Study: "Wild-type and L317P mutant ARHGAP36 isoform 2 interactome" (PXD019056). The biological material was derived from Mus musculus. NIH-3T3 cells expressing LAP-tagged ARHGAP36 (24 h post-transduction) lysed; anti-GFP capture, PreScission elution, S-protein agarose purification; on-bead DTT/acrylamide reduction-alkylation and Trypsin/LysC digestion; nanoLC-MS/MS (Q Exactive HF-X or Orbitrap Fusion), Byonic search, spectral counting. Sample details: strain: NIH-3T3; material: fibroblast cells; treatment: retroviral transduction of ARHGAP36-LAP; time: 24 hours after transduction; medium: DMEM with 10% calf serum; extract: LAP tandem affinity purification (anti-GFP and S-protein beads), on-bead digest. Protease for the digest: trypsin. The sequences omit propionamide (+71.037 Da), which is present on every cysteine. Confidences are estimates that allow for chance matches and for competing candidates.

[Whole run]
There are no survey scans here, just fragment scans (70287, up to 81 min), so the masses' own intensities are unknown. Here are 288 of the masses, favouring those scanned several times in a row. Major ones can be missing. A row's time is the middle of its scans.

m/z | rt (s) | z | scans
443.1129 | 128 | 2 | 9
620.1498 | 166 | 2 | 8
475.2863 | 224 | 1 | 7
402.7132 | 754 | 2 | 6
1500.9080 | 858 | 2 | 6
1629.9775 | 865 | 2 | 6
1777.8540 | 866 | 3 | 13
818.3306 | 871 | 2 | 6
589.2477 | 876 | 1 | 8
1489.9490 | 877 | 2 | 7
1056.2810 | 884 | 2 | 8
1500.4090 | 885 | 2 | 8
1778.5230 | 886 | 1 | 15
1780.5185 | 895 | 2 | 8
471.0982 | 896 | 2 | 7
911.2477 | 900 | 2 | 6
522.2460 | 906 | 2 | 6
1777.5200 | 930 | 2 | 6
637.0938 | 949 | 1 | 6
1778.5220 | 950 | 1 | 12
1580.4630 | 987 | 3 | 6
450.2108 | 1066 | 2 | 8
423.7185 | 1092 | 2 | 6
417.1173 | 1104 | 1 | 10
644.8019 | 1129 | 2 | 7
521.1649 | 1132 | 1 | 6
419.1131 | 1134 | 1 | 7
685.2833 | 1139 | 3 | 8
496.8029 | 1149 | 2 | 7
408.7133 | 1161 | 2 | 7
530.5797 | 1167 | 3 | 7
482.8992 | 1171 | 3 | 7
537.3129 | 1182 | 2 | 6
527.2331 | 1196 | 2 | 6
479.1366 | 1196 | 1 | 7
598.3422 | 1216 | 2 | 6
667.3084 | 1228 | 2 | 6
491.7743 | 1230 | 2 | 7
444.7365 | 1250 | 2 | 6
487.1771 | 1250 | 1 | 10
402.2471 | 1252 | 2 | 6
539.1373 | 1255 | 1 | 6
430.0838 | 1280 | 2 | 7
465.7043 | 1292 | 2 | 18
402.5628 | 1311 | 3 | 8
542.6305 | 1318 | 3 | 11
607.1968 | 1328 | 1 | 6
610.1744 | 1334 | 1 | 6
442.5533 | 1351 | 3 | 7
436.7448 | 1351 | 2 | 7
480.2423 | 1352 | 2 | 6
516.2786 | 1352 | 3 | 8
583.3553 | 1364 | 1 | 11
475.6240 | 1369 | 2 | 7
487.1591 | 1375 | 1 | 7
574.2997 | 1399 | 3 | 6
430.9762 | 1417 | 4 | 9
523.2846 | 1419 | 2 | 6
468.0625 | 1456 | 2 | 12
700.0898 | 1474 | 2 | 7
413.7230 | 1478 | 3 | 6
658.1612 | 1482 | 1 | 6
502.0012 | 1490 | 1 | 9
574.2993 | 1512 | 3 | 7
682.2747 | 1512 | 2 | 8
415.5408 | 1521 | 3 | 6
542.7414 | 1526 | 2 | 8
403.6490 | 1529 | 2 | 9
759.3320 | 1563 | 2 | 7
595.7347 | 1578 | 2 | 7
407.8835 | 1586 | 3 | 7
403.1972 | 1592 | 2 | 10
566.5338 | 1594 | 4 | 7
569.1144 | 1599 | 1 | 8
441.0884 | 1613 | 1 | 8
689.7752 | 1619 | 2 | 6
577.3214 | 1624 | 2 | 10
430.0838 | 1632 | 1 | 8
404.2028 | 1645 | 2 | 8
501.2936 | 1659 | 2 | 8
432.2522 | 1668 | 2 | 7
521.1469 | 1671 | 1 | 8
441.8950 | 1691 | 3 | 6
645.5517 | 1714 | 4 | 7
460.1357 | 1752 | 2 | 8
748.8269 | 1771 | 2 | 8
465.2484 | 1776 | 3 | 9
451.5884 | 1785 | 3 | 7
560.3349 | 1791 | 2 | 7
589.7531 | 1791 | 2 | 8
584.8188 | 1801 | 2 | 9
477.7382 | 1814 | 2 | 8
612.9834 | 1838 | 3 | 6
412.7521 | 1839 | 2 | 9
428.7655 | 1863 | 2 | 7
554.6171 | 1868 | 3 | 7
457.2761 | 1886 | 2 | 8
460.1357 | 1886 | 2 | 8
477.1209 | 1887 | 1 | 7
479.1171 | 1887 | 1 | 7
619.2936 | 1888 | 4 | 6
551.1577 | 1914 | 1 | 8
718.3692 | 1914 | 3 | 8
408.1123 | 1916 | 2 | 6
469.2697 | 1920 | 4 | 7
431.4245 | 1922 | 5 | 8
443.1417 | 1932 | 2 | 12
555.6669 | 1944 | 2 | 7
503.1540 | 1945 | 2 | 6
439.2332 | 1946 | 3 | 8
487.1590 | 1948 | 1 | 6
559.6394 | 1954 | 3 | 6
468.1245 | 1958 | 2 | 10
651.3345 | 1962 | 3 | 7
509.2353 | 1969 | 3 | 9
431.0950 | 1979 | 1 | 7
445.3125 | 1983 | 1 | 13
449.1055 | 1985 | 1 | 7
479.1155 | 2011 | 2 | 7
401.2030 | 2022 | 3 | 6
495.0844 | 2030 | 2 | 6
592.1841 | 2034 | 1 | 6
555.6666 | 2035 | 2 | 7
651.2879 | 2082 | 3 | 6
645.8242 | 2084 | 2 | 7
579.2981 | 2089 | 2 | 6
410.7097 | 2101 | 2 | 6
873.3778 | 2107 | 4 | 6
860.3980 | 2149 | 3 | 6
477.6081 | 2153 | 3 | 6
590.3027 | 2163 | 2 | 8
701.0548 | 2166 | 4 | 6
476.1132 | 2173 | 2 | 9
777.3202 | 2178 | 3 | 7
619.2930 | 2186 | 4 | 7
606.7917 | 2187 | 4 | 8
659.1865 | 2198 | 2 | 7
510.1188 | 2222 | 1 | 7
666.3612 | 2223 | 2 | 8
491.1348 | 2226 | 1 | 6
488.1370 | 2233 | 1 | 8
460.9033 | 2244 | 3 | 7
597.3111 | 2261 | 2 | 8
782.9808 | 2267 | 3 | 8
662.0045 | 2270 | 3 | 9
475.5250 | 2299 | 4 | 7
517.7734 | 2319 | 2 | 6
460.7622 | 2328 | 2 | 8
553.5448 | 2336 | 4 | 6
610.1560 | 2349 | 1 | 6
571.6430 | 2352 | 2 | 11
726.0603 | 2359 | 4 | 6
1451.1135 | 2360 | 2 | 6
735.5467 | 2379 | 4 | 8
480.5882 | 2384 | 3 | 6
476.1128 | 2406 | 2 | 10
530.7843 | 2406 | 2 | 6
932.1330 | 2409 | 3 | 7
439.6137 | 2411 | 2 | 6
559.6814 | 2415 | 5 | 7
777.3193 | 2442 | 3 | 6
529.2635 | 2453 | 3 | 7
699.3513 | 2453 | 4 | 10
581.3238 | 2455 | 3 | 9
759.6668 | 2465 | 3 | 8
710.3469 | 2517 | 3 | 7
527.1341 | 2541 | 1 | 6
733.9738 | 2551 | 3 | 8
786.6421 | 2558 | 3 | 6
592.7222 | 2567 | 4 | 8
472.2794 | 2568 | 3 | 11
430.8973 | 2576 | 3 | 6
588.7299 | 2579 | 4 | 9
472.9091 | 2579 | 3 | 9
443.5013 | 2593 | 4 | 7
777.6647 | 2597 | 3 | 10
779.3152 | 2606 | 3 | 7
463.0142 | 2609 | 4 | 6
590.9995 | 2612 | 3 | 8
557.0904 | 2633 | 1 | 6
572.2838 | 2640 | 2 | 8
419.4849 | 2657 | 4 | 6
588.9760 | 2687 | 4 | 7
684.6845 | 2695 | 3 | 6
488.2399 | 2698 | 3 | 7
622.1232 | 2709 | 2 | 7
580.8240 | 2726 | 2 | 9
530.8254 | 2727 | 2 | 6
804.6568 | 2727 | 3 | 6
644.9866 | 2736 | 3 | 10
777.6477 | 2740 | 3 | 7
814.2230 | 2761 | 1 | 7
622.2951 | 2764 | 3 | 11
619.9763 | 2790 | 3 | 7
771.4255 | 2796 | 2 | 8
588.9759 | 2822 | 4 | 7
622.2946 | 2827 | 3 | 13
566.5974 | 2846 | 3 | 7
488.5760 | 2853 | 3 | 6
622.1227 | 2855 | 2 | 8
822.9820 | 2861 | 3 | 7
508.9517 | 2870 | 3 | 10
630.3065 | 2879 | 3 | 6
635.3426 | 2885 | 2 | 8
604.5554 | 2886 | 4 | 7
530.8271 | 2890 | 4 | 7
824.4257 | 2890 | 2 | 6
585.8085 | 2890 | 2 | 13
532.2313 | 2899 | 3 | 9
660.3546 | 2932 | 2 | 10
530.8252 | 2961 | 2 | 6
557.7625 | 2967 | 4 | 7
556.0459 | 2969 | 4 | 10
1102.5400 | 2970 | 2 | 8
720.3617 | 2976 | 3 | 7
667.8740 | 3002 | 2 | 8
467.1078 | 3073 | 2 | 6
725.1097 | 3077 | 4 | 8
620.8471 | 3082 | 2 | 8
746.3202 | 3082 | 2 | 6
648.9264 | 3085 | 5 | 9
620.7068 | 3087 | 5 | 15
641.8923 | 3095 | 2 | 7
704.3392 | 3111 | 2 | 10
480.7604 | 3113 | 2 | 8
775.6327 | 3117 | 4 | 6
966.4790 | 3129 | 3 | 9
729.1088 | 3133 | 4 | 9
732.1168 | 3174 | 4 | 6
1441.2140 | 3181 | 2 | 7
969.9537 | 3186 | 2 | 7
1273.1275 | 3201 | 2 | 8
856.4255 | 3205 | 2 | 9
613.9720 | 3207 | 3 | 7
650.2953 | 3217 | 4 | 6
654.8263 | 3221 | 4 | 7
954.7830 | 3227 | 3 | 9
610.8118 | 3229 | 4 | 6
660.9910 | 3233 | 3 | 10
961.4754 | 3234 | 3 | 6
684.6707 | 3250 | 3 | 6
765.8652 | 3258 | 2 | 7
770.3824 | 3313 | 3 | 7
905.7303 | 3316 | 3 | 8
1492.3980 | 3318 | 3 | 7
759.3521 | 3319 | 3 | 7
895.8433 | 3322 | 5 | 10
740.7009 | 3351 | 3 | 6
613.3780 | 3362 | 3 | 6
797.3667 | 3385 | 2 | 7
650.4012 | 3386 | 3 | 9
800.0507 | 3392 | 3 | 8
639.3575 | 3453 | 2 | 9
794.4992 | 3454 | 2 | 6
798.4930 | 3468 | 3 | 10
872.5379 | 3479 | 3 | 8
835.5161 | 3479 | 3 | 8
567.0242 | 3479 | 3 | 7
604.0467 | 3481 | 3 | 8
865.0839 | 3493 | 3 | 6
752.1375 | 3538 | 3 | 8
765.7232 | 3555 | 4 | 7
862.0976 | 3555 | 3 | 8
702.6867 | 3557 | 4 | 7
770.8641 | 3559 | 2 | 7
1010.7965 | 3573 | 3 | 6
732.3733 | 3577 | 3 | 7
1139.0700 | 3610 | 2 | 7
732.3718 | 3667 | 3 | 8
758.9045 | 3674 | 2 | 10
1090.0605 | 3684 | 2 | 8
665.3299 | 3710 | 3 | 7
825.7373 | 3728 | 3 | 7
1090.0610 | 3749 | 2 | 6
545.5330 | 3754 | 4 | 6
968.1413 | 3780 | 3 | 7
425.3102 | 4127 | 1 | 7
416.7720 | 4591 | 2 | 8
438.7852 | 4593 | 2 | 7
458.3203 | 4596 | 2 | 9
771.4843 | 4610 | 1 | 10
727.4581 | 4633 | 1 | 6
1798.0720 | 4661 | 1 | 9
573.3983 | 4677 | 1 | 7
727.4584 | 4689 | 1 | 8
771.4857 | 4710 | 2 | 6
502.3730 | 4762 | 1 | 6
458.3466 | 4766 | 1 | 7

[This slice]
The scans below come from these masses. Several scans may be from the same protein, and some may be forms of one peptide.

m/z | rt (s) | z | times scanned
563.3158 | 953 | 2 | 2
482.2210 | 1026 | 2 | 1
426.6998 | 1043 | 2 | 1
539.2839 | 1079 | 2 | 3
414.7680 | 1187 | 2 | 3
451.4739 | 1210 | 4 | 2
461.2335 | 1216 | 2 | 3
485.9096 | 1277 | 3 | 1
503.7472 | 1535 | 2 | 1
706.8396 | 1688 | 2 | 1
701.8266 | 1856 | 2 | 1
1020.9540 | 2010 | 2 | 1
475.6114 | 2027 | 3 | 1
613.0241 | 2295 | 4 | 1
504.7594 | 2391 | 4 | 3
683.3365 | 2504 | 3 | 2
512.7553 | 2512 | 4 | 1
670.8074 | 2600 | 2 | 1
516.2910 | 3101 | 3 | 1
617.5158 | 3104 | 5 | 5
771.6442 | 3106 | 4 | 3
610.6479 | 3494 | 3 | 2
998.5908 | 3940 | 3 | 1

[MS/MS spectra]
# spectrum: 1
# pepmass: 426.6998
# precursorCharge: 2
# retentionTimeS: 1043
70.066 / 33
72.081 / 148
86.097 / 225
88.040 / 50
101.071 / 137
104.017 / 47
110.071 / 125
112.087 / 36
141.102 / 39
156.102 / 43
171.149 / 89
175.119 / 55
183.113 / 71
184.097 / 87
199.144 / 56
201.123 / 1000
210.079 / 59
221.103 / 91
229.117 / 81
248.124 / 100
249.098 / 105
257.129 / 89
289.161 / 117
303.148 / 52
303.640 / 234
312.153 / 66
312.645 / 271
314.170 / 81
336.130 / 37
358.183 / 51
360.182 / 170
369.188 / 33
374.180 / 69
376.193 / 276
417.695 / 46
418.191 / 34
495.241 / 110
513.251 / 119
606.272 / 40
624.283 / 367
Suggested sequence: LDM[+15.9949]TSNR
Estimated probability: 70%
Source protein: Leucine-rich repeat and fibronectin type III domain-containing protein 1 (Lrfn1, Q2WF71) (or a close relative), if the peptide is right
Peak identities: 175.119 = y1; 289.161 = y2; 376.193 = y3; 624.283 = y5; 312.645 = y5++; 229.117 = b2; 358.183 = y3-H2O; 606.272 = y5-H2O; 303.640 = y5-H2O++; 312.153 = b3-CH4SO; 201.123 = a2; 417.695 = p-H2O++; 86.097 = Imm-L/I; 88.040 = Imm-D; 112.087 = Imm-R-NH3

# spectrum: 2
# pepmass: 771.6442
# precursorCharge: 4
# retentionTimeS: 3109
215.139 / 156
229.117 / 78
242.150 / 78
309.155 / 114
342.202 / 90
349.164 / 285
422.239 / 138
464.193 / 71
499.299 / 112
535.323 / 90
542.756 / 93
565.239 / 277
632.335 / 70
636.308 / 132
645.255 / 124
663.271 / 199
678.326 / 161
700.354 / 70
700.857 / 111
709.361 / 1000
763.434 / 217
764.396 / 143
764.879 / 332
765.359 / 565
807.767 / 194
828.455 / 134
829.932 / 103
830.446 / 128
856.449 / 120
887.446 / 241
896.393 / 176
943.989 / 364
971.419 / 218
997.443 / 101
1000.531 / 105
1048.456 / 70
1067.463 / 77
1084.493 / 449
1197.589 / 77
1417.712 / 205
Suggested sequence: GAGEGYQPPNIILDIQPGGNHVIEDSHKK
Estimated probability: 90%
Source protein: Prolyl endopeptidase-like (Prepl, Q8C167)
Peak identities: 499.299 = y4; 856.449 = y7; 1417.712 = y13; 709.361 = y13++; 829.932 = y15++; 887.446 = y16++; 943.989 = y17++; 1000.531 = y18++; 807.767 = y22+++; 663.271 = b7; 971.419 = b10; 1197.589 = b12; 700.354 = y13-H2O++; 764.879 = y14-NH3++; 645.255 = b7-H2O; 229.117 = int LD; 242.150 = int IQ; 309.155 = int PPN; 342.202 = int ILD; 422.239 = int PPNI; 535.323 = int PPNII; 700.857 = y13-H2O++ 13C
Likely also present: NGQTNCYQSYSTMSITDCR, 3+, precursor 771.98. Ions: 349.164 = y2; 464.193 = y3; 565.239 = y4; 678.326 = y5; 765.359 = y6; 896.393 = y7; 997.443 = y8

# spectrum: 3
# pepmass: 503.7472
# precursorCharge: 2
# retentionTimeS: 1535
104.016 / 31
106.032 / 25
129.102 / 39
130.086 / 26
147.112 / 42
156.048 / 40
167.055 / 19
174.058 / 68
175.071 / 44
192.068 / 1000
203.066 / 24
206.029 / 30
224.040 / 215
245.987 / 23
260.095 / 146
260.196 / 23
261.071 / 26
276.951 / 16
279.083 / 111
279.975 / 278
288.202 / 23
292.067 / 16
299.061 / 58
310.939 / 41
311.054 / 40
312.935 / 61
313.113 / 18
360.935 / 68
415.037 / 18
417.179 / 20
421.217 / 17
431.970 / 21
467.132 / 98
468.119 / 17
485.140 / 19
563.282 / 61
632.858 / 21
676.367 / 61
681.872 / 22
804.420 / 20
Suggested sequence: DSQICELK
Estimated probability: 90%
Source protein: Mesencephalic astrocyte-derived neurotrophic factor (Manf, Q9CXI5) (or a close relative)
Peak identities: 147.112 = y1; 260.196 = y2; 563.282 = y4; 676.367 = y5; 804.420 = y6; 203.066 = b2; 129.102 = y1-H2O; 130.086 = y1-NH3; 313.113 = b3-H2O; 175.071 = a2

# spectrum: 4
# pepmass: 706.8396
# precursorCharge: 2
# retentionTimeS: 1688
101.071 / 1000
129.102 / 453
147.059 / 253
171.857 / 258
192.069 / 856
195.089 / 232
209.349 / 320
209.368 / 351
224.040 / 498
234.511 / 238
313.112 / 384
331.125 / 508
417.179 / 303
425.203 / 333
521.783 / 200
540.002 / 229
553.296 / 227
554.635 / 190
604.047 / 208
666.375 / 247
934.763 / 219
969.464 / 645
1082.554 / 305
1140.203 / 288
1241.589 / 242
Relative to scan 3, the neutral mass is about 406.18 Da heavier. Shifted by that mass: that scan's y1 to 553.296 (y4 here), y2 to 666.375 (y5 here), y4 to 969.464 (y7 here), y5 to 1082.554 (y8 here).
Suggested sequence: DSQICELKYDK
Estimated probability: 99%
Source protein: Mesencephalic astrocyte-derived neurotrophic factor (Manf, Q9CXI5)
Peak identities: 425.203 = y3; 553.296 = y4; 666.375 = y5; 969.464 = y7; 1082.554 = y8; 331.125 = b3; 129.102 = y1-H2O; 313.112 = b3-H2O; 417.179 = int ICE; 101.071 = Imm-Q

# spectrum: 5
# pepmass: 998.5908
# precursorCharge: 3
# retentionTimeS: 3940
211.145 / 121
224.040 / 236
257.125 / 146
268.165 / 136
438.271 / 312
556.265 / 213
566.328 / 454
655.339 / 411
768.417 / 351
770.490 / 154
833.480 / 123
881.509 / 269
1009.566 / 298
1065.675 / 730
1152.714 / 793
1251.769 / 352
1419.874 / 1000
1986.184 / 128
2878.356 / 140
Suggested sequence: AGPTSAAVLLQPLVQQPAVSPVVLIQGAIR
Estimated probability: 90%
Source protein: Cyclic AMP-dependent transcription factor ATF-6 beta (Atf6b, O35451)
Peak identities: 770.490 = y7; 1065.675 = y10; 1152.714 = y11; 1251.769 = y12; 1419.874 = y14; 556.265 = b7; 655.339 = b8; 768.417 = b9; 881.509 = b10; 1009.566 = b11; 211.145 = int PL; 257.125 = int QQ; 268.165 = int PAV; 438.271 = int QPLV; 566.328 = int PLVQQ

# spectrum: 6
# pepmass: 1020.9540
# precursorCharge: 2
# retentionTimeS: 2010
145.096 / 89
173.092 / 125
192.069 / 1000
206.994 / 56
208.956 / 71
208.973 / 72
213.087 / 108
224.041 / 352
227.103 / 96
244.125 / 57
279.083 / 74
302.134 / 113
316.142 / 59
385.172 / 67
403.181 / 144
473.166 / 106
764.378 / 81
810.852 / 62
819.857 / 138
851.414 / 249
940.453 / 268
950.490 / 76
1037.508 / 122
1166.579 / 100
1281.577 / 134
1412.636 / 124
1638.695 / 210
Suggested sequence: TAETPEMDESVSSSNTSLR
Estimated probability: 99%
Source protein: Microtubule-associated serine/threonine-protein kinase 4 (Mast4, Q811L6)
Peak identities: 764.378 = y7; 851.414 = y8; 950.490 = y9; 1037.508 = y10; 1166.579 = y11; 1281.577 = y12; 1412.636 = y13; 1638.695 = y15; 819.857 = y15++; 173.092 = b2; 302.134 = b3; 403.181 = b4; 810.852 = y15-H2O++; 385.172 = b4-H2O; 145.096 = a2; 227.103 = int PE; 473.166 = int PEMD

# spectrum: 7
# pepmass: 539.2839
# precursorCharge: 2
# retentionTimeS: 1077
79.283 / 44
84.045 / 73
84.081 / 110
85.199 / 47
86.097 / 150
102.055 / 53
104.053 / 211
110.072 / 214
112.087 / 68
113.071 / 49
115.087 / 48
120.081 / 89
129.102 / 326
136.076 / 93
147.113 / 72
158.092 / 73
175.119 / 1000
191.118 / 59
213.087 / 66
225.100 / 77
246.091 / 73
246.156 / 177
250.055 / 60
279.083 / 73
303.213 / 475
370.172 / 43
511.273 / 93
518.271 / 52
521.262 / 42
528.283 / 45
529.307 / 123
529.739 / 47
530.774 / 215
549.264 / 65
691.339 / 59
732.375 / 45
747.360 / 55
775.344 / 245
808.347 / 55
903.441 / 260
Suggested sequence: MNFRPEKR
Estimated probability: 95%
Source protein: Prolyl endopeptidase-like (Prepl, Q8C167)
Peak identities: 175.119 = y1; 303.213 = y2; 529.307 = y4; 246.091 = b2; 549.264 = b4; 775.344 = b6; 903.441 = b7; 158.092 = y1-NH3; 521.262 = a4; 747.360 = a6; 530.774 = p-NH3++; 84.045 = Imm-E-H2O; 84.081 = Imm-K-NH3; 102.055 = Imm-E; 104.053 = Imm-M; 112.087 = Imm-R-NH3; 120.081 = Imm-F

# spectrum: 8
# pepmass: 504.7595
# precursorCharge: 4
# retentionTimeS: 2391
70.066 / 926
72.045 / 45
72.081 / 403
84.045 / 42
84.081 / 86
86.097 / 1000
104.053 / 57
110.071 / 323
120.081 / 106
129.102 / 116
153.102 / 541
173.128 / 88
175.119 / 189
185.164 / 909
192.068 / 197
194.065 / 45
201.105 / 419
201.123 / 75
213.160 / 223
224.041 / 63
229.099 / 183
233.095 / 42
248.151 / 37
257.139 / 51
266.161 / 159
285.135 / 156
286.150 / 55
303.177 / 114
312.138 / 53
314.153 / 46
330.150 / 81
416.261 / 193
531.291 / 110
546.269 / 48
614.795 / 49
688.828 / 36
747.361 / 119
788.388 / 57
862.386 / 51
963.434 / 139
Suggested sequence: LVPMTVFHKTDSEDLQR
Estimated probability: 99%
Source protein: Prolyl endopeptidase-like (Prepl, Q8C167)
Peak identities: 175.119 = y1; 303.177 = y2; 416.261 = y3; 531.291 = y4; 747.361 = y6; 862.386 = y7; 963.434 = y8; 546.269 = y9++; 614.795 = y10++; 788.388 = y13++; 213.160 = b2; 286.150 = y2-NH3; 257.139 = y4-H2O++; 185.164 = a2; 173.128 = int TV-CO; 201.105 = int PM-CO; 201.123 = int TV; 229.099 = int PM; 233.095 = int MT; 266.161 = int HK; 285.135 = int FH; 312.138 = int PMT-H2O; 330.150 = int PMT; 70.066 = Imm-P; 72.081 = Imm-V; 84.045 = Imm-E-H2O; 84.081 = Imm-K-NH3; 86.097 = Imm-L/I; 104.053 = Imm-M; 110.071 = Imm-H; 120.081 = Imm-F

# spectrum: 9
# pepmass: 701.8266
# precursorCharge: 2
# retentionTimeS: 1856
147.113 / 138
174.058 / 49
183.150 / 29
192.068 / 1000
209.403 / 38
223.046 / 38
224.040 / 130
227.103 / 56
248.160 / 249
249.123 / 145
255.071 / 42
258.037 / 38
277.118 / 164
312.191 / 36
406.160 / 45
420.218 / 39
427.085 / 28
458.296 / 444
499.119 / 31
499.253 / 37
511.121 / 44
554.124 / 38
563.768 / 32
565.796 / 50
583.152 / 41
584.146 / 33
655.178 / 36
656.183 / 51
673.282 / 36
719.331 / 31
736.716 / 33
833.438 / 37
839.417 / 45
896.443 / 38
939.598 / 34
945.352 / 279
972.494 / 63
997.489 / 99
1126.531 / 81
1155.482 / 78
Suggested sequence: FEETGHEDPITK
Estimated probability: 99%
Source protein: Prolyl endopeptidase-like (Prepl, Q8C167)
Peak identities: 147.113 = y1; 248.160 = y2; 458.296 = y4; 839.417 = y7; 420.218 = y7++; 896.443 = y8; 997.489 = y9; 499.253 = y9++; 1126.531 = y10; 563.768 = y10++; 277.118 = b2; 406.160 = b3; 945.352 = b8; 1155.482 = b10; 249.123 = a2; 312.191 = int PIT

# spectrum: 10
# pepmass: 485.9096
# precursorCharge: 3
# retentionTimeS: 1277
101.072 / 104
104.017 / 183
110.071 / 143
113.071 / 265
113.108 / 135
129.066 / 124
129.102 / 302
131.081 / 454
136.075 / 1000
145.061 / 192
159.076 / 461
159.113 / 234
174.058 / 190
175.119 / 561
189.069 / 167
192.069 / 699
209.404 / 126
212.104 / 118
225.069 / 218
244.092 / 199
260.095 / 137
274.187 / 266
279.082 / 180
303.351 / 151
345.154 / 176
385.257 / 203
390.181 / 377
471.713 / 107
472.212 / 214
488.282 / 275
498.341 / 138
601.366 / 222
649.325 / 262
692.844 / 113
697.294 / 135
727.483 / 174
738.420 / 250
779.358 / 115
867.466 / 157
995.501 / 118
Suggested sequence: ASGGSTQEHIAIER
Estimated probability: 99%
Source protein: A kinase anchor protein 11 (Akap11, E9Q777)
Peak identities: 175.119 = y1; 488.282 = y4; 601.366 = y5; 738.420 = y6; 867.466 = y7; 649.325 = y12++; 692.844 = y13++; 159.076 = b2; 131.081 = a2; 101.072 = Imm-Q; 110.071 = Imm-H

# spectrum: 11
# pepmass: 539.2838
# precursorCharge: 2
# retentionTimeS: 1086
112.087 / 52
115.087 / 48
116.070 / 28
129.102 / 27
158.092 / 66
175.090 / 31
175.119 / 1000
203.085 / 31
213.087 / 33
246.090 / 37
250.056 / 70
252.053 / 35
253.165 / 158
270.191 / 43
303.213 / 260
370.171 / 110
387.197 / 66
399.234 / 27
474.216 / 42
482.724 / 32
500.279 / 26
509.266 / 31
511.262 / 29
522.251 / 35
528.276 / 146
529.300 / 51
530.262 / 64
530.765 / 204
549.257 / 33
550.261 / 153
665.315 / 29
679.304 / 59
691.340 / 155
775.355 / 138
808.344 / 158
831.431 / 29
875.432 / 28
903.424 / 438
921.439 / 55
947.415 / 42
Same precursor as scan 7 and at about the same time. Shared peaks include scan 7's b2, b4, b6, y1 and y2.
Suggested sequence: MNFRPEKR
Estimated probability: 95%
Source protein: Prolyl endopeptidase-like (Prepl, Q8C167)
Peak identities: 175.119 = y1; 303.213 = y2; 246.090 = b2; 549.257 = b4; 775.355 = b6; 158.092 = y1-NH3; 530.765 = p-NH3++; 112.087 = Imm-R-NH3

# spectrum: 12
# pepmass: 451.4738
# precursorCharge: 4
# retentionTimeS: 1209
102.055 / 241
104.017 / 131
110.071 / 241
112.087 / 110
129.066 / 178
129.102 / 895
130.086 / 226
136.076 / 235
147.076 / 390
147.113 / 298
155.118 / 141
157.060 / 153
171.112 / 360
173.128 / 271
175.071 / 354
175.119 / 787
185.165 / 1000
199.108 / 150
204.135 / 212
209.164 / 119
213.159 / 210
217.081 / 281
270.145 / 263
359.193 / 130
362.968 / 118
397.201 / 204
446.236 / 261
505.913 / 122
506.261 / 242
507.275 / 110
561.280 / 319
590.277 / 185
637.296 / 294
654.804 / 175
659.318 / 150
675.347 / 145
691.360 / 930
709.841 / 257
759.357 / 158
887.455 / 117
Suggested sequence: SSLPTDESVKDHTTTGK
Estimated probability: 99%
Source protein: Protein sel-1 homolog 1 (Sel1l, Q9Z2G6)
Peak identities: 147.113 = y1; 204.135 = y2; 507.275 = y5; 759.357 = y7; 887.455 = y8; 659.318 = y12++; 709.841 = y13++; 505.913 = y14+++; 175.071 = b2; 129.102 = y1-H2O; 130.086 = y1-NH3; 157.060 = b2-H2O; 270.145 = b3-H2O; 147.076 = a2; 102.055 = Imm-E; 110.071 = Imm-H

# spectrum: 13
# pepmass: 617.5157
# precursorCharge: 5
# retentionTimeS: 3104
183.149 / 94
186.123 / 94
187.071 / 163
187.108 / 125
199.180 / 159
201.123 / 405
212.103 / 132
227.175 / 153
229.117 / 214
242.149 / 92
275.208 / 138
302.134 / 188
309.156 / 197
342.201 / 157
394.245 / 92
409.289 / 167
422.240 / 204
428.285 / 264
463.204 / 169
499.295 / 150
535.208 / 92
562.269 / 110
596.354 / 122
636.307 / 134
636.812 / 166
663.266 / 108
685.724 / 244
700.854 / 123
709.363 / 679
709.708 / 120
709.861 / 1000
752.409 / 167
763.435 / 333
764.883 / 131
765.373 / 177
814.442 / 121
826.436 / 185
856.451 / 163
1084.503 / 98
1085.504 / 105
The same neutral mass as scan 2, in a different charge state and at about the same time. Recurring here: that scan's b7, y4, y7 and y13++.
Suggested sequence: GAGEGYQPPNIILDIQPGGNHVIEDSHKK
Estimated probability: 90%
Source protein: Prolyl endopeptidase-like (Prepl, Q8C167)
Peak identities: 275.208 = y2; 499.295 = y4; 856.451 = y7; 709.363 = y13++; 535.208 = b6; 663.266 = b7; 1084.503 = b11; 700.854 = y13-NH3++; 764.883 = y14-NH3++; 212.103 = int PGG; 309.156 = int PPN; 342.201 = int ILD; 422.240 = int PPNI; 463.204 = int PGGNH; 562.269 = int PGGNHV; 709.861 = y13++ 13C; 1085.504 = b11 13C

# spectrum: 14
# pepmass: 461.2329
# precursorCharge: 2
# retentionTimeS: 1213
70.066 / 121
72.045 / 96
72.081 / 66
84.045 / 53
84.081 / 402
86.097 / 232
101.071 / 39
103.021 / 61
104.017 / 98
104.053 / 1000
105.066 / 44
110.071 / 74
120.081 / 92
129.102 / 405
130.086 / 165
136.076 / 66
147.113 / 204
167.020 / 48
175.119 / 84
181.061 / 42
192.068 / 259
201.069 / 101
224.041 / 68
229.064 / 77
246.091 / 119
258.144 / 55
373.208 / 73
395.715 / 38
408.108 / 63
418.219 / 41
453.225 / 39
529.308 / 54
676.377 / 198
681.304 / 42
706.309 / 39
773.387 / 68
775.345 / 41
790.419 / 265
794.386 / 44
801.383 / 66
Compared with scan 7, the neutral mass is about 156.10 Da lighter. Shared peaks include scan 7's b2. Moved by the same mass: that scan's y2 to 147.113 (y1 here), y4 to 373.208 (y3 here).
Suggested sequence: MNFRPEK
Estimated probability: 99%
Source protein: Prolyl endopeptidase-like (Prepl, Q8C167)
Peak identities: 147.113 = y1; 373.208 = y3; 529.308 = y4; 676.377 = y5; 790.419 = y6; 395.715 = y6++; 246.091 = b2; 129.102 = y1-H2O; 130.086 = y1-NH3; 258.144 = y2-H2O; 773.387 = y6-NH3; 229.064 = b2-NH3; 418.219 = int NFR; 70.066 = Imm-P; 84.045 = Imm-E-H2O; 84.081 = Imm-K-NH3; 104.053 = Imm-M; 120.081 = Imm-F

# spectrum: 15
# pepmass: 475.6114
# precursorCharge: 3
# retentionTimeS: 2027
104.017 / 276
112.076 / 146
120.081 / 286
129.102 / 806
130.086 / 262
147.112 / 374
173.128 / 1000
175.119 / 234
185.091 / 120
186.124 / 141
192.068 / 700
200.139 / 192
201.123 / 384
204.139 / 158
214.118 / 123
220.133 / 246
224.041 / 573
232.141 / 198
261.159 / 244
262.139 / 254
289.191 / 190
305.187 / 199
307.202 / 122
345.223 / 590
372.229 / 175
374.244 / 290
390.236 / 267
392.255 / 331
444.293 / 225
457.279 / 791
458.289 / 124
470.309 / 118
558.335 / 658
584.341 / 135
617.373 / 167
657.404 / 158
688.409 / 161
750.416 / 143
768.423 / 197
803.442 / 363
Suggested sequence: SLAKPSPSVNVLGR
Estimated probability: 99%
Source protein: A kinase anchor protein 11 (Akap11, E9Q777)
Peak identities: 175.119 = y1; 232.141 = y2; 345.223 = y3; 444.293 = y4; 558.335 = y5; 657.404 = y6; 201.123 = b2; 584.341 = b6; 768.423 = b8; 750.416 = b8-H2O; 173.128 = a2

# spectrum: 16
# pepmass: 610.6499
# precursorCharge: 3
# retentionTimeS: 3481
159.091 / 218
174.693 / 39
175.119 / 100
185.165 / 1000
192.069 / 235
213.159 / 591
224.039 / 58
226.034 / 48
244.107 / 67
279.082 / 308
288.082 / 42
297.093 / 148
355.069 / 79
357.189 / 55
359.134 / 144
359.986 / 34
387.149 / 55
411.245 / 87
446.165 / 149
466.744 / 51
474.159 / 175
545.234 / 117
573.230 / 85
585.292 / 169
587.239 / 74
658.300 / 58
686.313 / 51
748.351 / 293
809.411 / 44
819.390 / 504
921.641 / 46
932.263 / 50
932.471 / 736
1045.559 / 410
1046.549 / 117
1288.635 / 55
Suggested sequence: VLVDDGWILAYCHVR
Estimated probability: 99%
Source protein: Prolyl endopeptidase-like (Prepl, Q8C167)
Peak identities: 175.119 = y1; 411.245 = y3; 585.292 = y4; 748.351 = y5; 819.390 = y6; 932.471 = y7; 466.744 = y7++; 1045.559 = y8; 213.159 = b2; 185.165 = a2; 244.107 = int GW; 288.082 = int DDG; 357.189 = int GWI; 359.134 = int DGW; 387.149 = int VDDG; 474.159 = int DDGW; 159.091 = Imm-W

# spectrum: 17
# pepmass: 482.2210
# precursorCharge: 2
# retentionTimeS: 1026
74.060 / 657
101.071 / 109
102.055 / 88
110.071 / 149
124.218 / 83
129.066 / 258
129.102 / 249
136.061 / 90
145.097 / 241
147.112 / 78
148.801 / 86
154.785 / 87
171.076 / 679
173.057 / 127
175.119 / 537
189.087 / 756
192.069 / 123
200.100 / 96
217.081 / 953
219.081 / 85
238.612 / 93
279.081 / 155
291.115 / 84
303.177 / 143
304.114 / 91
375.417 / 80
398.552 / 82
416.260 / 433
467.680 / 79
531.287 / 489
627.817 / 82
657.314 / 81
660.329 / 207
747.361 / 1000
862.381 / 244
Compared with scan 8, this peptide measures about 1052.58 Da lighter. The peaks in common include scan 8's y1, y2, y3, y4, y6 and y7.
Suggested sequence: TDSEDLQR
Estimated probability: 99%
Source protein: Prolyl endopeptidase-like (Prepl, Q8C167)
Peak identities: 175.119 = y1; 303.177 = y2; 416.260 = y3; 531.287 = y4; 660.329 = y5; 747.361 = y6; 862.381 = y7; 217.081 = b2; 304.114 = b3; 74.060 = a1; 189.087 = a2; 101.071 = Imm-Q; 102.055 = Imm-E

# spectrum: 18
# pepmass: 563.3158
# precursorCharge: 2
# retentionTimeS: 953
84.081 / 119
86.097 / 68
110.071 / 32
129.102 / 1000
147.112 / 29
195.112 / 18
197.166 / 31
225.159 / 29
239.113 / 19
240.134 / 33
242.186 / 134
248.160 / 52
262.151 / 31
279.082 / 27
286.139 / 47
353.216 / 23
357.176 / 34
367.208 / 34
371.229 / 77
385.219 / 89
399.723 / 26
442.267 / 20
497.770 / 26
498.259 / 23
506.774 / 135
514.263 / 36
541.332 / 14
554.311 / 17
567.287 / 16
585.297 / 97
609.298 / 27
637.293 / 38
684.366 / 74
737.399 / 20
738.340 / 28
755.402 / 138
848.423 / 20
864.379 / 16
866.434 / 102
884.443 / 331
Suggested sequence: LKEAVAEHTK
Estimated probability: 99%
Source protein: Prolyl endopeptidase-like (Prepl, Q8C167)
Peak identities: 147.112 = y1; 248.160 = y2; 385.219 = y3; 514.263 = y4; 585.297 = y5; 684.366 = y6; 755.402 = y7; 884.443 = y8; 506.774 = y9++; 242.186 = b2; 371.229 = b3; 442.267 = b4; 541.332 = b5; 129.102 = y1-H2O; 367.208 = y3-H2O; 567.287 = y5-H2O; 737.399 = y7-H2O; 866.434 = y8-H2O; 497.770 = y9-H2O++; 498.259 = y9-NH3++; 225.159 = b2-NH3; 353.216 = b3-H2O; 554.311 = p-H2O++; 239.113 = int HT; 84.081 = Imm-K-NH3; 86.097 = Imm-L/I; 110.071 = Imm-H

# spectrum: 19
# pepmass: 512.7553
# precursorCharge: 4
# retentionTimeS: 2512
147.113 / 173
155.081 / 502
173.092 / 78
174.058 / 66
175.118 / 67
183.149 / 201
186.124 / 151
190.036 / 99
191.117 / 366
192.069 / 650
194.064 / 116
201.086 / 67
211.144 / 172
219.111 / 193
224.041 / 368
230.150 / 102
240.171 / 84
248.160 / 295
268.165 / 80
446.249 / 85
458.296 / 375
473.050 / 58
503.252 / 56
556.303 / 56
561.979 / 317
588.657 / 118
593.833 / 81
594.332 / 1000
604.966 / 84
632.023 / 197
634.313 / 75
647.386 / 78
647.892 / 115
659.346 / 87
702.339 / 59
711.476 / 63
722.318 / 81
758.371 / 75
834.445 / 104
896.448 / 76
Against scan 9, the neutral mass is about 645.35 Da heavier. Shared peaks include scan 9's y1, y2, y4 and y8.
Suggested sequence: FAEGKLFEETGHEDPITK
Estimated probability: 90%
Source protein: Prolyl endopeptidase-like (Prepl, Q8C167)
Peak identities: 147.113 = y1; 248.160 = y2; 458.296 = y4; 896.448 = y8; 758.371 = y13++; 634.313 = y17+++; 219.111 = b2; 230.150 = y2-H2O; 556.303 = y5-NH3; 191.117 = a2

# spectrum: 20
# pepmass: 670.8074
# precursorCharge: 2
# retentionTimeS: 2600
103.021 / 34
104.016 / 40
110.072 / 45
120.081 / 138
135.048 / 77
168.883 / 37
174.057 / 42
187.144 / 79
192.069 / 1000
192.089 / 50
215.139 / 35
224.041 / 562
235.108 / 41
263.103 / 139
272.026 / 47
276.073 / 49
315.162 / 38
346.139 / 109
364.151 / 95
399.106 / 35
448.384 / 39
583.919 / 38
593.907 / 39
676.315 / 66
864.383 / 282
Suggested sequence: FDTIGMNAMANR
Estimated probability: 90%
Source protein: CCAAT/enhancer-binding protein zeta (Cebpz, P53569)
Peak identities: 676.315 = y6; 864.383 = y8; 263.103 = b2; 364.151 = b3; 346.139 = b3-H2O; 235.108 = a2; 120.081 = Imm-F

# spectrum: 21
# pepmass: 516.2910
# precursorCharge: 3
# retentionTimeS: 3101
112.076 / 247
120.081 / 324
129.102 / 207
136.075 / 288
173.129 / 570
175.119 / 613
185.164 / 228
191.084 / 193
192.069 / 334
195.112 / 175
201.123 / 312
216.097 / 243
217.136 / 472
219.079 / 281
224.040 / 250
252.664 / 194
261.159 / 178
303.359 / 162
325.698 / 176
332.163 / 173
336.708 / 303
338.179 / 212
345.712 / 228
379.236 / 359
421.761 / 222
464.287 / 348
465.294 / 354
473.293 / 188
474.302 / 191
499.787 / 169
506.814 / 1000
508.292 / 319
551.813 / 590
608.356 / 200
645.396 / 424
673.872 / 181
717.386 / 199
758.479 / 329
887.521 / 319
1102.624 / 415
Suggested sequence: LSMLSQEIQTLKR
Estimated probability: 99%
Source protein: Fasciculation and elongation protein zeta-2 (Fez2, Q6TYB5)
Peak identities: 175.119 = y1; 645.396 = y5; 758.479 = y6; 887.521 = y7; 508.292 = y8++; 1102.624 = y9; 551.813 = y9++; 608.356 = y10++; 673.872 = y11++; 717.386 = y12++; 201.123 = b2; 332.163 = b3; 499.787 = y8-NH3++; 173.129 = a2

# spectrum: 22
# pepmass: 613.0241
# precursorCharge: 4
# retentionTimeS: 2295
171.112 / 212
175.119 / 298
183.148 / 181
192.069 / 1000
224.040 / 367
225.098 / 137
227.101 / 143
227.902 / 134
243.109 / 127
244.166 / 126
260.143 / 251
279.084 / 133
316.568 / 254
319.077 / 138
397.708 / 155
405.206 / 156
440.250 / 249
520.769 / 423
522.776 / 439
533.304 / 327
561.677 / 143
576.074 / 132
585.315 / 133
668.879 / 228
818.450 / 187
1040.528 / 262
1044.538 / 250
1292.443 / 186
Suggested sequence: unidentified

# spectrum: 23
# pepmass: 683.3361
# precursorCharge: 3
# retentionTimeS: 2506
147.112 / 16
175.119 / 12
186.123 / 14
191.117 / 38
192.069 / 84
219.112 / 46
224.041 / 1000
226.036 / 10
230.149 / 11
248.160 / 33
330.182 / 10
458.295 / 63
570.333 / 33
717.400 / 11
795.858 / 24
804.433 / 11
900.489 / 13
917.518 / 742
Same neutral mass as scan 19, at another charge and at about the same time. The peaks in common include scan 19's b2, y1, y2 and y4.
Suggested sequence: FAEGKLFEETGHEDPITK
Estimated probability: 60%
Source protein: Prolyl endopeptidase-like (Prepl, Q8C167), if the peptide is right
Peak identities: 147.112 = y1; 248.160 = y2; 458.295 = y4; 219.112 = b2; 795.858 = b14++; 230.149 = y2-H2O; 191.117 = a2

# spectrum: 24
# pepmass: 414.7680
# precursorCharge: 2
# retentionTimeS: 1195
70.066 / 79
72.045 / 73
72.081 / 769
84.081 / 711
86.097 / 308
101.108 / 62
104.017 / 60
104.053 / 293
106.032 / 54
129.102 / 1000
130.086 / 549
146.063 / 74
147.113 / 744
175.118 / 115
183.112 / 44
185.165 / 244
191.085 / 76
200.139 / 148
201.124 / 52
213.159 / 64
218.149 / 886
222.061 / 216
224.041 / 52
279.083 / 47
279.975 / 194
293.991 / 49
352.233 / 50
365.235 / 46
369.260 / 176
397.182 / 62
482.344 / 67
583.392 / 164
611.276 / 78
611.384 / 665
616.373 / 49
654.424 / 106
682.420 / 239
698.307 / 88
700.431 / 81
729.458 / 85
Suggested sequence: VLRIEAK
Estimated probability: 99%
Source protein: Prolyl endopeptidase-like (Prepl, Q8C167)
Peak identities: 147.113 = y1; 218.149 = y2; 616.373 = y5; 729.458 = y6; 365.235 = y6++; 213.159 = b2; 369.260 = b3; 482.344 = b4; 611.384 = b5; 682.420 = b6; 129.102 = y1-H2O; 130.086 = y1-NH3; 200.139 = y2-H2O; 201.124 = y2-NH3; 352.233 = b3-NH3; 185.165 = a2; 583.392 = a5; 654.424 = a6; 72.081 = Imm-V; 84.081 = Imm-K-NH3; 86.097 = Imm-L/I; 101.108 = Imm-K

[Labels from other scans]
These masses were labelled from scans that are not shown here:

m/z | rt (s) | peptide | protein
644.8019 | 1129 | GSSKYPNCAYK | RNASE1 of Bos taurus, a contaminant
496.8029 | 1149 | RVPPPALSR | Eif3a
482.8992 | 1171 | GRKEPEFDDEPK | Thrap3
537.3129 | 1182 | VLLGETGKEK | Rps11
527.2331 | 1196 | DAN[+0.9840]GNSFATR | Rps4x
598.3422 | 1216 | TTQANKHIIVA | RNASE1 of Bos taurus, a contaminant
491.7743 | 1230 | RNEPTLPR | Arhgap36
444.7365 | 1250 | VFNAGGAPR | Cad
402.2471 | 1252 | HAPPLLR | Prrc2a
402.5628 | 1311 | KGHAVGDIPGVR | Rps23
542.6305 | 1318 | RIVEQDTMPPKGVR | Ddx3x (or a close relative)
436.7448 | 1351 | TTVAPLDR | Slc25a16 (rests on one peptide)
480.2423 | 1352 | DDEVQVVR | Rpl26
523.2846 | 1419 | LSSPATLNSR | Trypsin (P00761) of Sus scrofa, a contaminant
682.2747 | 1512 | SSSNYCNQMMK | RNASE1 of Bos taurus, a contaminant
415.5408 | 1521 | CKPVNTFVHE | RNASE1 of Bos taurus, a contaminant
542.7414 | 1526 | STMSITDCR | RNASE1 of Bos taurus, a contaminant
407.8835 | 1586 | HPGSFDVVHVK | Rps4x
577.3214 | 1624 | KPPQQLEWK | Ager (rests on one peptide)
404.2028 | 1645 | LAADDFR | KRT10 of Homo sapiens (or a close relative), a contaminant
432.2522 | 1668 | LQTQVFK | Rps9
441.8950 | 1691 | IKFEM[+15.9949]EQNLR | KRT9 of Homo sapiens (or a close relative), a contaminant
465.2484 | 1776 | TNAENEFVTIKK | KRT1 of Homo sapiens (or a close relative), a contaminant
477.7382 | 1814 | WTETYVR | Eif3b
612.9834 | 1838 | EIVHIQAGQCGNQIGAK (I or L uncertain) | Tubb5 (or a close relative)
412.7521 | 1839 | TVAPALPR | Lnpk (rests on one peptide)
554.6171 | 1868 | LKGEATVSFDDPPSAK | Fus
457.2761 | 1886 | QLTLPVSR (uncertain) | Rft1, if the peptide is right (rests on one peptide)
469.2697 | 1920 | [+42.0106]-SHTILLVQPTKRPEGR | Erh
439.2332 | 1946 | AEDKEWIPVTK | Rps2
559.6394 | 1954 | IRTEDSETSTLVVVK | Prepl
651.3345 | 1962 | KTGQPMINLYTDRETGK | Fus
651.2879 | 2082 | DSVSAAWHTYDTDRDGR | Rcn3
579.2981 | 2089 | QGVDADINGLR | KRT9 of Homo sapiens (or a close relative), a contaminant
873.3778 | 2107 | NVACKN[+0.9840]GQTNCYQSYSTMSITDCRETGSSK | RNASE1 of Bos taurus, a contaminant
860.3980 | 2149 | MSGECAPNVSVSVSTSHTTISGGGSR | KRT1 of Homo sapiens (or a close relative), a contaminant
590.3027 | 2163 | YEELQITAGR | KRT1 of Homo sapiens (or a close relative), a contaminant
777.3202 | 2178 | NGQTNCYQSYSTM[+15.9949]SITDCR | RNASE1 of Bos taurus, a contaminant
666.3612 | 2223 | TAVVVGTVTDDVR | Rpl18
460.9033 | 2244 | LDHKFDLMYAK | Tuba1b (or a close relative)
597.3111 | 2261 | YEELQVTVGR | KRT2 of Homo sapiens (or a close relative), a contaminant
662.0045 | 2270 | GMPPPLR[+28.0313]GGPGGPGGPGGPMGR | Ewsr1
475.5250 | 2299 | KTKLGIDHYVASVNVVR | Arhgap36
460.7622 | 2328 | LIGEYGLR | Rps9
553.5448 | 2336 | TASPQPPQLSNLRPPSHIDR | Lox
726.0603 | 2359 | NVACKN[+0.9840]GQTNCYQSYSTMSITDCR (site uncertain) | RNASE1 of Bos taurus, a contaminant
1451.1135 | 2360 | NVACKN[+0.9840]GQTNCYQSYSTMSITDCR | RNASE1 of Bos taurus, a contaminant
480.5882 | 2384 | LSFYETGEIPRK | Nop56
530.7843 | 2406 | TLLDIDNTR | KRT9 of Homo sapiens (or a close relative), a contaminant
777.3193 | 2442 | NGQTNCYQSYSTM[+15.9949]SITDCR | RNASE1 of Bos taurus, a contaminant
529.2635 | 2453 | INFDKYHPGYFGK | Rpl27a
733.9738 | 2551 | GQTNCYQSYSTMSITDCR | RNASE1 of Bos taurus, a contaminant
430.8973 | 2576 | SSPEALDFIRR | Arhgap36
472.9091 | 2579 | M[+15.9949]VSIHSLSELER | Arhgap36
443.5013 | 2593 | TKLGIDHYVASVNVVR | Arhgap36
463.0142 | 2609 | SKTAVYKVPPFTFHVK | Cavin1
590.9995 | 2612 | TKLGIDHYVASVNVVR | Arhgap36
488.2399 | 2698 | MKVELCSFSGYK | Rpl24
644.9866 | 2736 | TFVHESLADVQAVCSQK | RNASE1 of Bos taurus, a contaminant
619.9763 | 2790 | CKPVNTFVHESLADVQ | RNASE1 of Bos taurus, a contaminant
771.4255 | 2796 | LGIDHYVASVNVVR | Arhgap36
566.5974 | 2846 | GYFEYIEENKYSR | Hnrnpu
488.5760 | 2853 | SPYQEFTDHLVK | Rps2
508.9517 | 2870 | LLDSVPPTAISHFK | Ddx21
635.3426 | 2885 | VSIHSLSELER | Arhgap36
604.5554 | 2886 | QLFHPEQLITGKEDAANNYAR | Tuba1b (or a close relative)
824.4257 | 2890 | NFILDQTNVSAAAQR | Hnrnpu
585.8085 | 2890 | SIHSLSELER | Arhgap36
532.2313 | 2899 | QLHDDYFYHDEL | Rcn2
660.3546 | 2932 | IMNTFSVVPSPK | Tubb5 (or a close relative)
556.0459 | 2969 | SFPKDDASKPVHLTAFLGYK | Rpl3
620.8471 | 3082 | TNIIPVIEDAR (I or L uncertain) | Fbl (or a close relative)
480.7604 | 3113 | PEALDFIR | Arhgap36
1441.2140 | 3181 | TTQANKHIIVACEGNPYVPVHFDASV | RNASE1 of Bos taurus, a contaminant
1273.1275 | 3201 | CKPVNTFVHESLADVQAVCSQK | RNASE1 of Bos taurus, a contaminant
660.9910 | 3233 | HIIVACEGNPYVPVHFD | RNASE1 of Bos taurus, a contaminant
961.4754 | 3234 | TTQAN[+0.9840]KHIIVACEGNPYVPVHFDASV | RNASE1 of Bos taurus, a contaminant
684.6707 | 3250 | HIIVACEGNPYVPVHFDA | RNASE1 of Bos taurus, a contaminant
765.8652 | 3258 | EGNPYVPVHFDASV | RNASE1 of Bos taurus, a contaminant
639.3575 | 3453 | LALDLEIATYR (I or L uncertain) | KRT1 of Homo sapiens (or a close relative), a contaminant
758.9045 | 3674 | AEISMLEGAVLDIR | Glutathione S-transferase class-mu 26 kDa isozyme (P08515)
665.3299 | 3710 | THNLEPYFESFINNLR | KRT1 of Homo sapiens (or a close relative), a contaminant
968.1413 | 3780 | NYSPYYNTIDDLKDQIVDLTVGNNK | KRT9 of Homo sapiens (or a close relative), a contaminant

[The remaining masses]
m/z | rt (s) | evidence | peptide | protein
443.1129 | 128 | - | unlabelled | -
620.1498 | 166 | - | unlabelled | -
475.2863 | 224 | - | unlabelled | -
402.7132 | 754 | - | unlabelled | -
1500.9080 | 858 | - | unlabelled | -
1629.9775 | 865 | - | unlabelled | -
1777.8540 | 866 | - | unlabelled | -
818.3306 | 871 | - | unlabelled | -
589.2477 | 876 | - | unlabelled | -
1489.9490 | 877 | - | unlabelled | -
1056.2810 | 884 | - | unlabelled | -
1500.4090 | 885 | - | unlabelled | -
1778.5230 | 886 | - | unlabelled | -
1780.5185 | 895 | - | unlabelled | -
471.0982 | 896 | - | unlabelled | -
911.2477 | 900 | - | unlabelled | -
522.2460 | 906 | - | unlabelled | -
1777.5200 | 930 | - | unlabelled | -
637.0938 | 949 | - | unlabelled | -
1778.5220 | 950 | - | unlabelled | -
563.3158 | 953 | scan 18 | LKEAVAEHTK | Prepl
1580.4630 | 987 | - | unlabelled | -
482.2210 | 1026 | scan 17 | TDSEDLQR | Prepl
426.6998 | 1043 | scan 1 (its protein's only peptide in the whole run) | LDM[+15.9949]TSNR (uncertain) | Lrfn1 (or a close relative), if the peptide is right (rests on one peptide)
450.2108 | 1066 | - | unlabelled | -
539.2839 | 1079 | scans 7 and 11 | MNFRPEKR | Prepl
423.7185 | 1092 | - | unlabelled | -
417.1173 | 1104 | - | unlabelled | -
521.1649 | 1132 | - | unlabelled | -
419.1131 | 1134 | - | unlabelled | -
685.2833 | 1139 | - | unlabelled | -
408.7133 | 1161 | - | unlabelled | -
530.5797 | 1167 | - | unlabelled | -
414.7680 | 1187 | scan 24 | VLRIEAK | Prepl
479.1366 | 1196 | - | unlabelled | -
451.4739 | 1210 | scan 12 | SSLPTDESVKDHTTTGK | Sel1l
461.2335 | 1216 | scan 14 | MNFRPEK | Prepl
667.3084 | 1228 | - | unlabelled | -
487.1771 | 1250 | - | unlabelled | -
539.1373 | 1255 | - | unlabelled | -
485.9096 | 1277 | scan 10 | ASGGSTQEHIAIER | Akap11
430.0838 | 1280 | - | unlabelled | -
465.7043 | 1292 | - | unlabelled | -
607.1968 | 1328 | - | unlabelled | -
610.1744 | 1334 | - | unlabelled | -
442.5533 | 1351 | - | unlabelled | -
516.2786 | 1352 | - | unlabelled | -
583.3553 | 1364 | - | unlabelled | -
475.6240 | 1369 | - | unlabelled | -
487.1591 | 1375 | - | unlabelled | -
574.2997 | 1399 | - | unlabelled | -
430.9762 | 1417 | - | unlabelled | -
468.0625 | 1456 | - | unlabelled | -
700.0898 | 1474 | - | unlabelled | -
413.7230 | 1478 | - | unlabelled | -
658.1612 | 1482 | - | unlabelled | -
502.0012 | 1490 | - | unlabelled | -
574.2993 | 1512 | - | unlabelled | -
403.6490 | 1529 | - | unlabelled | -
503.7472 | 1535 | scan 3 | DSQICELK | Manf (or a close relative)
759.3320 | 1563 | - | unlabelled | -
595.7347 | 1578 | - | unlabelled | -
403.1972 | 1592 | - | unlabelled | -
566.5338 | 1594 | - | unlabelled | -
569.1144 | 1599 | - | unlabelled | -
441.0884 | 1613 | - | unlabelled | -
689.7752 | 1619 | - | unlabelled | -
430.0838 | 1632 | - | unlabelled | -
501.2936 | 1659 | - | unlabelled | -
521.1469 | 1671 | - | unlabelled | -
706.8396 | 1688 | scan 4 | DSQICELKYDK | Manf
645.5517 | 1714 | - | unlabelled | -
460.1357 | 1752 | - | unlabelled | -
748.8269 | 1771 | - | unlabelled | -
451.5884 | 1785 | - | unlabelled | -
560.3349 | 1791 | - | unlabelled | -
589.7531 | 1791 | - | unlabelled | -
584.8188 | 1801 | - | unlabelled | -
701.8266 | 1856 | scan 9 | FEETGHEDPITK | Prepl
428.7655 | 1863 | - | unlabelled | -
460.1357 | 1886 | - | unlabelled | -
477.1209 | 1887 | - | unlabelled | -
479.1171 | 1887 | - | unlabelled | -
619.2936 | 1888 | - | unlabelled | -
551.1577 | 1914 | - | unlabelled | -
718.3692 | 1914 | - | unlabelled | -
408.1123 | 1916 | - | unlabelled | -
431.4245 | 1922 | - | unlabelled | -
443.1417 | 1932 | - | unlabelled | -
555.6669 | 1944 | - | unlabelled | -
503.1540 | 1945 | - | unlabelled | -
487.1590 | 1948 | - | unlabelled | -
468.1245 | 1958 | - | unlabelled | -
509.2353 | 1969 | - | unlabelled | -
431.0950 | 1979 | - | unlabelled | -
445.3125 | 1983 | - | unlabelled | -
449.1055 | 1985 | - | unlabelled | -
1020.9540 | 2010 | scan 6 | TAETPEMDESVSSSNTSLR | Mast4
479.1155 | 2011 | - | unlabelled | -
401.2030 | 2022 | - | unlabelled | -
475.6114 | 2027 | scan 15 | SLAKPSPSVNVLGR | Akap11
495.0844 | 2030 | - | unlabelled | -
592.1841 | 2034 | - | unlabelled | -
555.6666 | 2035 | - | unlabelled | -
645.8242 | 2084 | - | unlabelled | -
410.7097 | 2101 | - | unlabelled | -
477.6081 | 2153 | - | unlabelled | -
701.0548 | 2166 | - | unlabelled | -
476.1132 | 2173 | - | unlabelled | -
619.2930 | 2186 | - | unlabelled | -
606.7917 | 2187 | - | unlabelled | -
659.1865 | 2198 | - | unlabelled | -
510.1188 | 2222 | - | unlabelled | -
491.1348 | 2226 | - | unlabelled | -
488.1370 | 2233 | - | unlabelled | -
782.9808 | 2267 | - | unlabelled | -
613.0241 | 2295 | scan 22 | unlabelled | -
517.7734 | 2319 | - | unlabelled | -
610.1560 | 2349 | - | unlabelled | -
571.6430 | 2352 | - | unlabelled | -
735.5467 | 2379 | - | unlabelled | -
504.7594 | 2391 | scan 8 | LVPMTVFHKTDSEDLQR | Prepl
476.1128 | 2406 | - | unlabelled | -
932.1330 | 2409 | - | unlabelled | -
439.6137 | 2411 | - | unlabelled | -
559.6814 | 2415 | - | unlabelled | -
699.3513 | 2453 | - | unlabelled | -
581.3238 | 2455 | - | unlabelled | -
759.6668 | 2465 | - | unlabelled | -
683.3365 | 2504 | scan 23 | FAEGKLFEETGHEDPITK (uncertain) | Prepl, if the peptide is right
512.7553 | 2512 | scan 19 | FAEGKLFEETGHEDPITK | Prepl
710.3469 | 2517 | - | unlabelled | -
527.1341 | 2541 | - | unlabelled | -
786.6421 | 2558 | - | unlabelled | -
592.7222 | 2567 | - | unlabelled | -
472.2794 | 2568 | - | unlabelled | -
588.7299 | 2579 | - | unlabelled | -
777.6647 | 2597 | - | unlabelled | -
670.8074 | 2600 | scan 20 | FDTIGMNAMANR | Cebpz
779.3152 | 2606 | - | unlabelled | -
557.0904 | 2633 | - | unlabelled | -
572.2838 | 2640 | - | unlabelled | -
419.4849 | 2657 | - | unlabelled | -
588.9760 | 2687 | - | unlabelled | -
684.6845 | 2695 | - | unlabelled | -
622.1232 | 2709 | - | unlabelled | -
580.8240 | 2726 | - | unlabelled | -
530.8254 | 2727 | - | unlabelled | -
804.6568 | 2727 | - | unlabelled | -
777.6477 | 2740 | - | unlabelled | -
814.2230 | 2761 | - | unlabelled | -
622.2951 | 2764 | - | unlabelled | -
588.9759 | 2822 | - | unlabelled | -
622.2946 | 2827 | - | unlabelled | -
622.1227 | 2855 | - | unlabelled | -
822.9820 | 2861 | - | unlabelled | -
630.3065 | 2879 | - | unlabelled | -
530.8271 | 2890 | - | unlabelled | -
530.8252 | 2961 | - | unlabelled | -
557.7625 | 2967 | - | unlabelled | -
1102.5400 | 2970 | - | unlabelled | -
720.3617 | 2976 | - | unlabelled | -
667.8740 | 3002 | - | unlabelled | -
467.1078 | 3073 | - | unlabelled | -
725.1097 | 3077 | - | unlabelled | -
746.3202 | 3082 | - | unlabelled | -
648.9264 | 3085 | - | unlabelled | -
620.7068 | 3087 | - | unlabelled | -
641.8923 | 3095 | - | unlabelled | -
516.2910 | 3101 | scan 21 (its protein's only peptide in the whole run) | LSMLSQEIQTLKR | Fez2 (rests on one peptide)
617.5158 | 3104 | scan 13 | GAGEGYQPPNIILDIQPGGNHVIEDSHKK | Prepl
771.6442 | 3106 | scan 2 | GAGEGYQPPNIILDIQPGGNHVIEDSHKK | Prepl
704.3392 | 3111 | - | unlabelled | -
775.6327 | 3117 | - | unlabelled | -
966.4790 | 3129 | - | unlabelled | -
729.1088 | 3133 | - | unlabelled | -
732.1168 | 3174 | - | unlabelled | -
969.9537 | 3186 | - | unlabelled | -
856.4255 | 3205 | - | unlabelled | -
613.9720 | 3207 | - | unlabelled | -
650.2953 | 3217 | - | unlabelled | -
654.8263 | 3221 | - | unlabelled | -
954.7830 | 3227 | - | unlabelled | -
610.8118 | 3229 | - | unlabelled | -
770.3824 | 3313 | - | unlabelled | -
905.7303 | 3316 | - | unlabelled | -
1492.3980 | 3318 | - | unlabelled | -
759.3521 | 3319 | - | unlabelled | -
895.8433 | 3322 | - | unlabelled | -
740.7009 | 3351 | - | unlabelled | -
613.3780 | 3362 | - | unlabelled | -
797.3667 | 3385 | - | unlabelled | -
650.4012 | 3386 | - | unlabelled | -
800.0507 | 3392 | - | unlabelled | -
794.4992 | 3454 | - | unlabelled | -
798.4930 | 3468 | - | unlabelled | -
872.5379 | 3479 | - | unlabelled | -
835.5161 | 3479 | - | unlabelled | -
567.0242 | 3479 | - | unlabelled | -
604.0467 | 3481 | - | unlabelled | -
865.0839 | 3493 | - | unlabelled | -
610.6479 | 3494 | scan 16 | VLVDDGWILAYCHVR | Prepl
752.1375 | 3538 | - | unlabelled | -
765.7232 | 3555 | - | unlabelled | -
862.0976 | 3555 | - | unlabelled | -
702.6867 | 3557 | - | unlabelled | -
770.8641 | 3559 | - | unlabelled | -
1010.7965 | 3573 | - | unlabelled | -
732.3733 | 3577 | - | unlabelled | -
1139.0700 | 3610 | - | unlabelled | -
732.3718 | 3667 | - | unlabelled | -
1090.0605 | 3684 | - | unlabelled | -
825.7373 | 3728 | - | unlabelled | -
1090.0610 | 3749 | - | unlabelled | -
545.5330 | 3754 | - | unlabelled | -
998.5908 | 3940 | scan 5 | AGPTSAAVLLQPLVQQPAVSPVVLIQGAIR | Atf6b
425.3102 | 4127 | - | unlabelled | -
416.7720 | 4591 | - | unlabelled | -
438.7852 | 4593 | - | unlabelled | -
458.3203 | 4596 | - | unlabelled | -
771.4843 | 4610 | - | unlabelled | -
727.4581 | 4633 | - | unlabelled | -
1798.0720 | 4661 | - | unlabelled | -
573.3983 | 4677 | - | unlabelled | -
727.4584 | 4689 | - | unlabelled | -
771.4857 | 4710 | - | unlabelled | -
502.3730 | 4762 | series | likely an ethoxylated polymer, in a series 44.026 Da apart in neutral mass | -
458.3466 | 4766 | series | likely an ethoxylated polymer, in a series 44.026 Da apart in neutral mass | -

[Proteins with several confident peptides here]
- Scans 2, 7, 8, 9, 11, 13, 14, 16, 17, 18, 19 and 24: 10 peptides of Prolyl endopeptidase-like (Prepl, Q8C167). These scans cover residues 420-437, 441-447, 453-469, 486-508 and 658-696 of its 725 residues. Scan 23 may belong here too.
- Scans 3 and 4: 2 peptides of Mesencephalic astrocyte-derived neurotrophic factor (Manf, Q9CXI5). These scans cover residues 110-120 of its 179 residues. 1 of the peptides could also come from a close relative.
- Scans 10 and 15: 2 peptides of A kinase anchor protein 11 (Akap11, E9Q777). These scans cover residues 247-260 and 805-818 of its 1894 residues.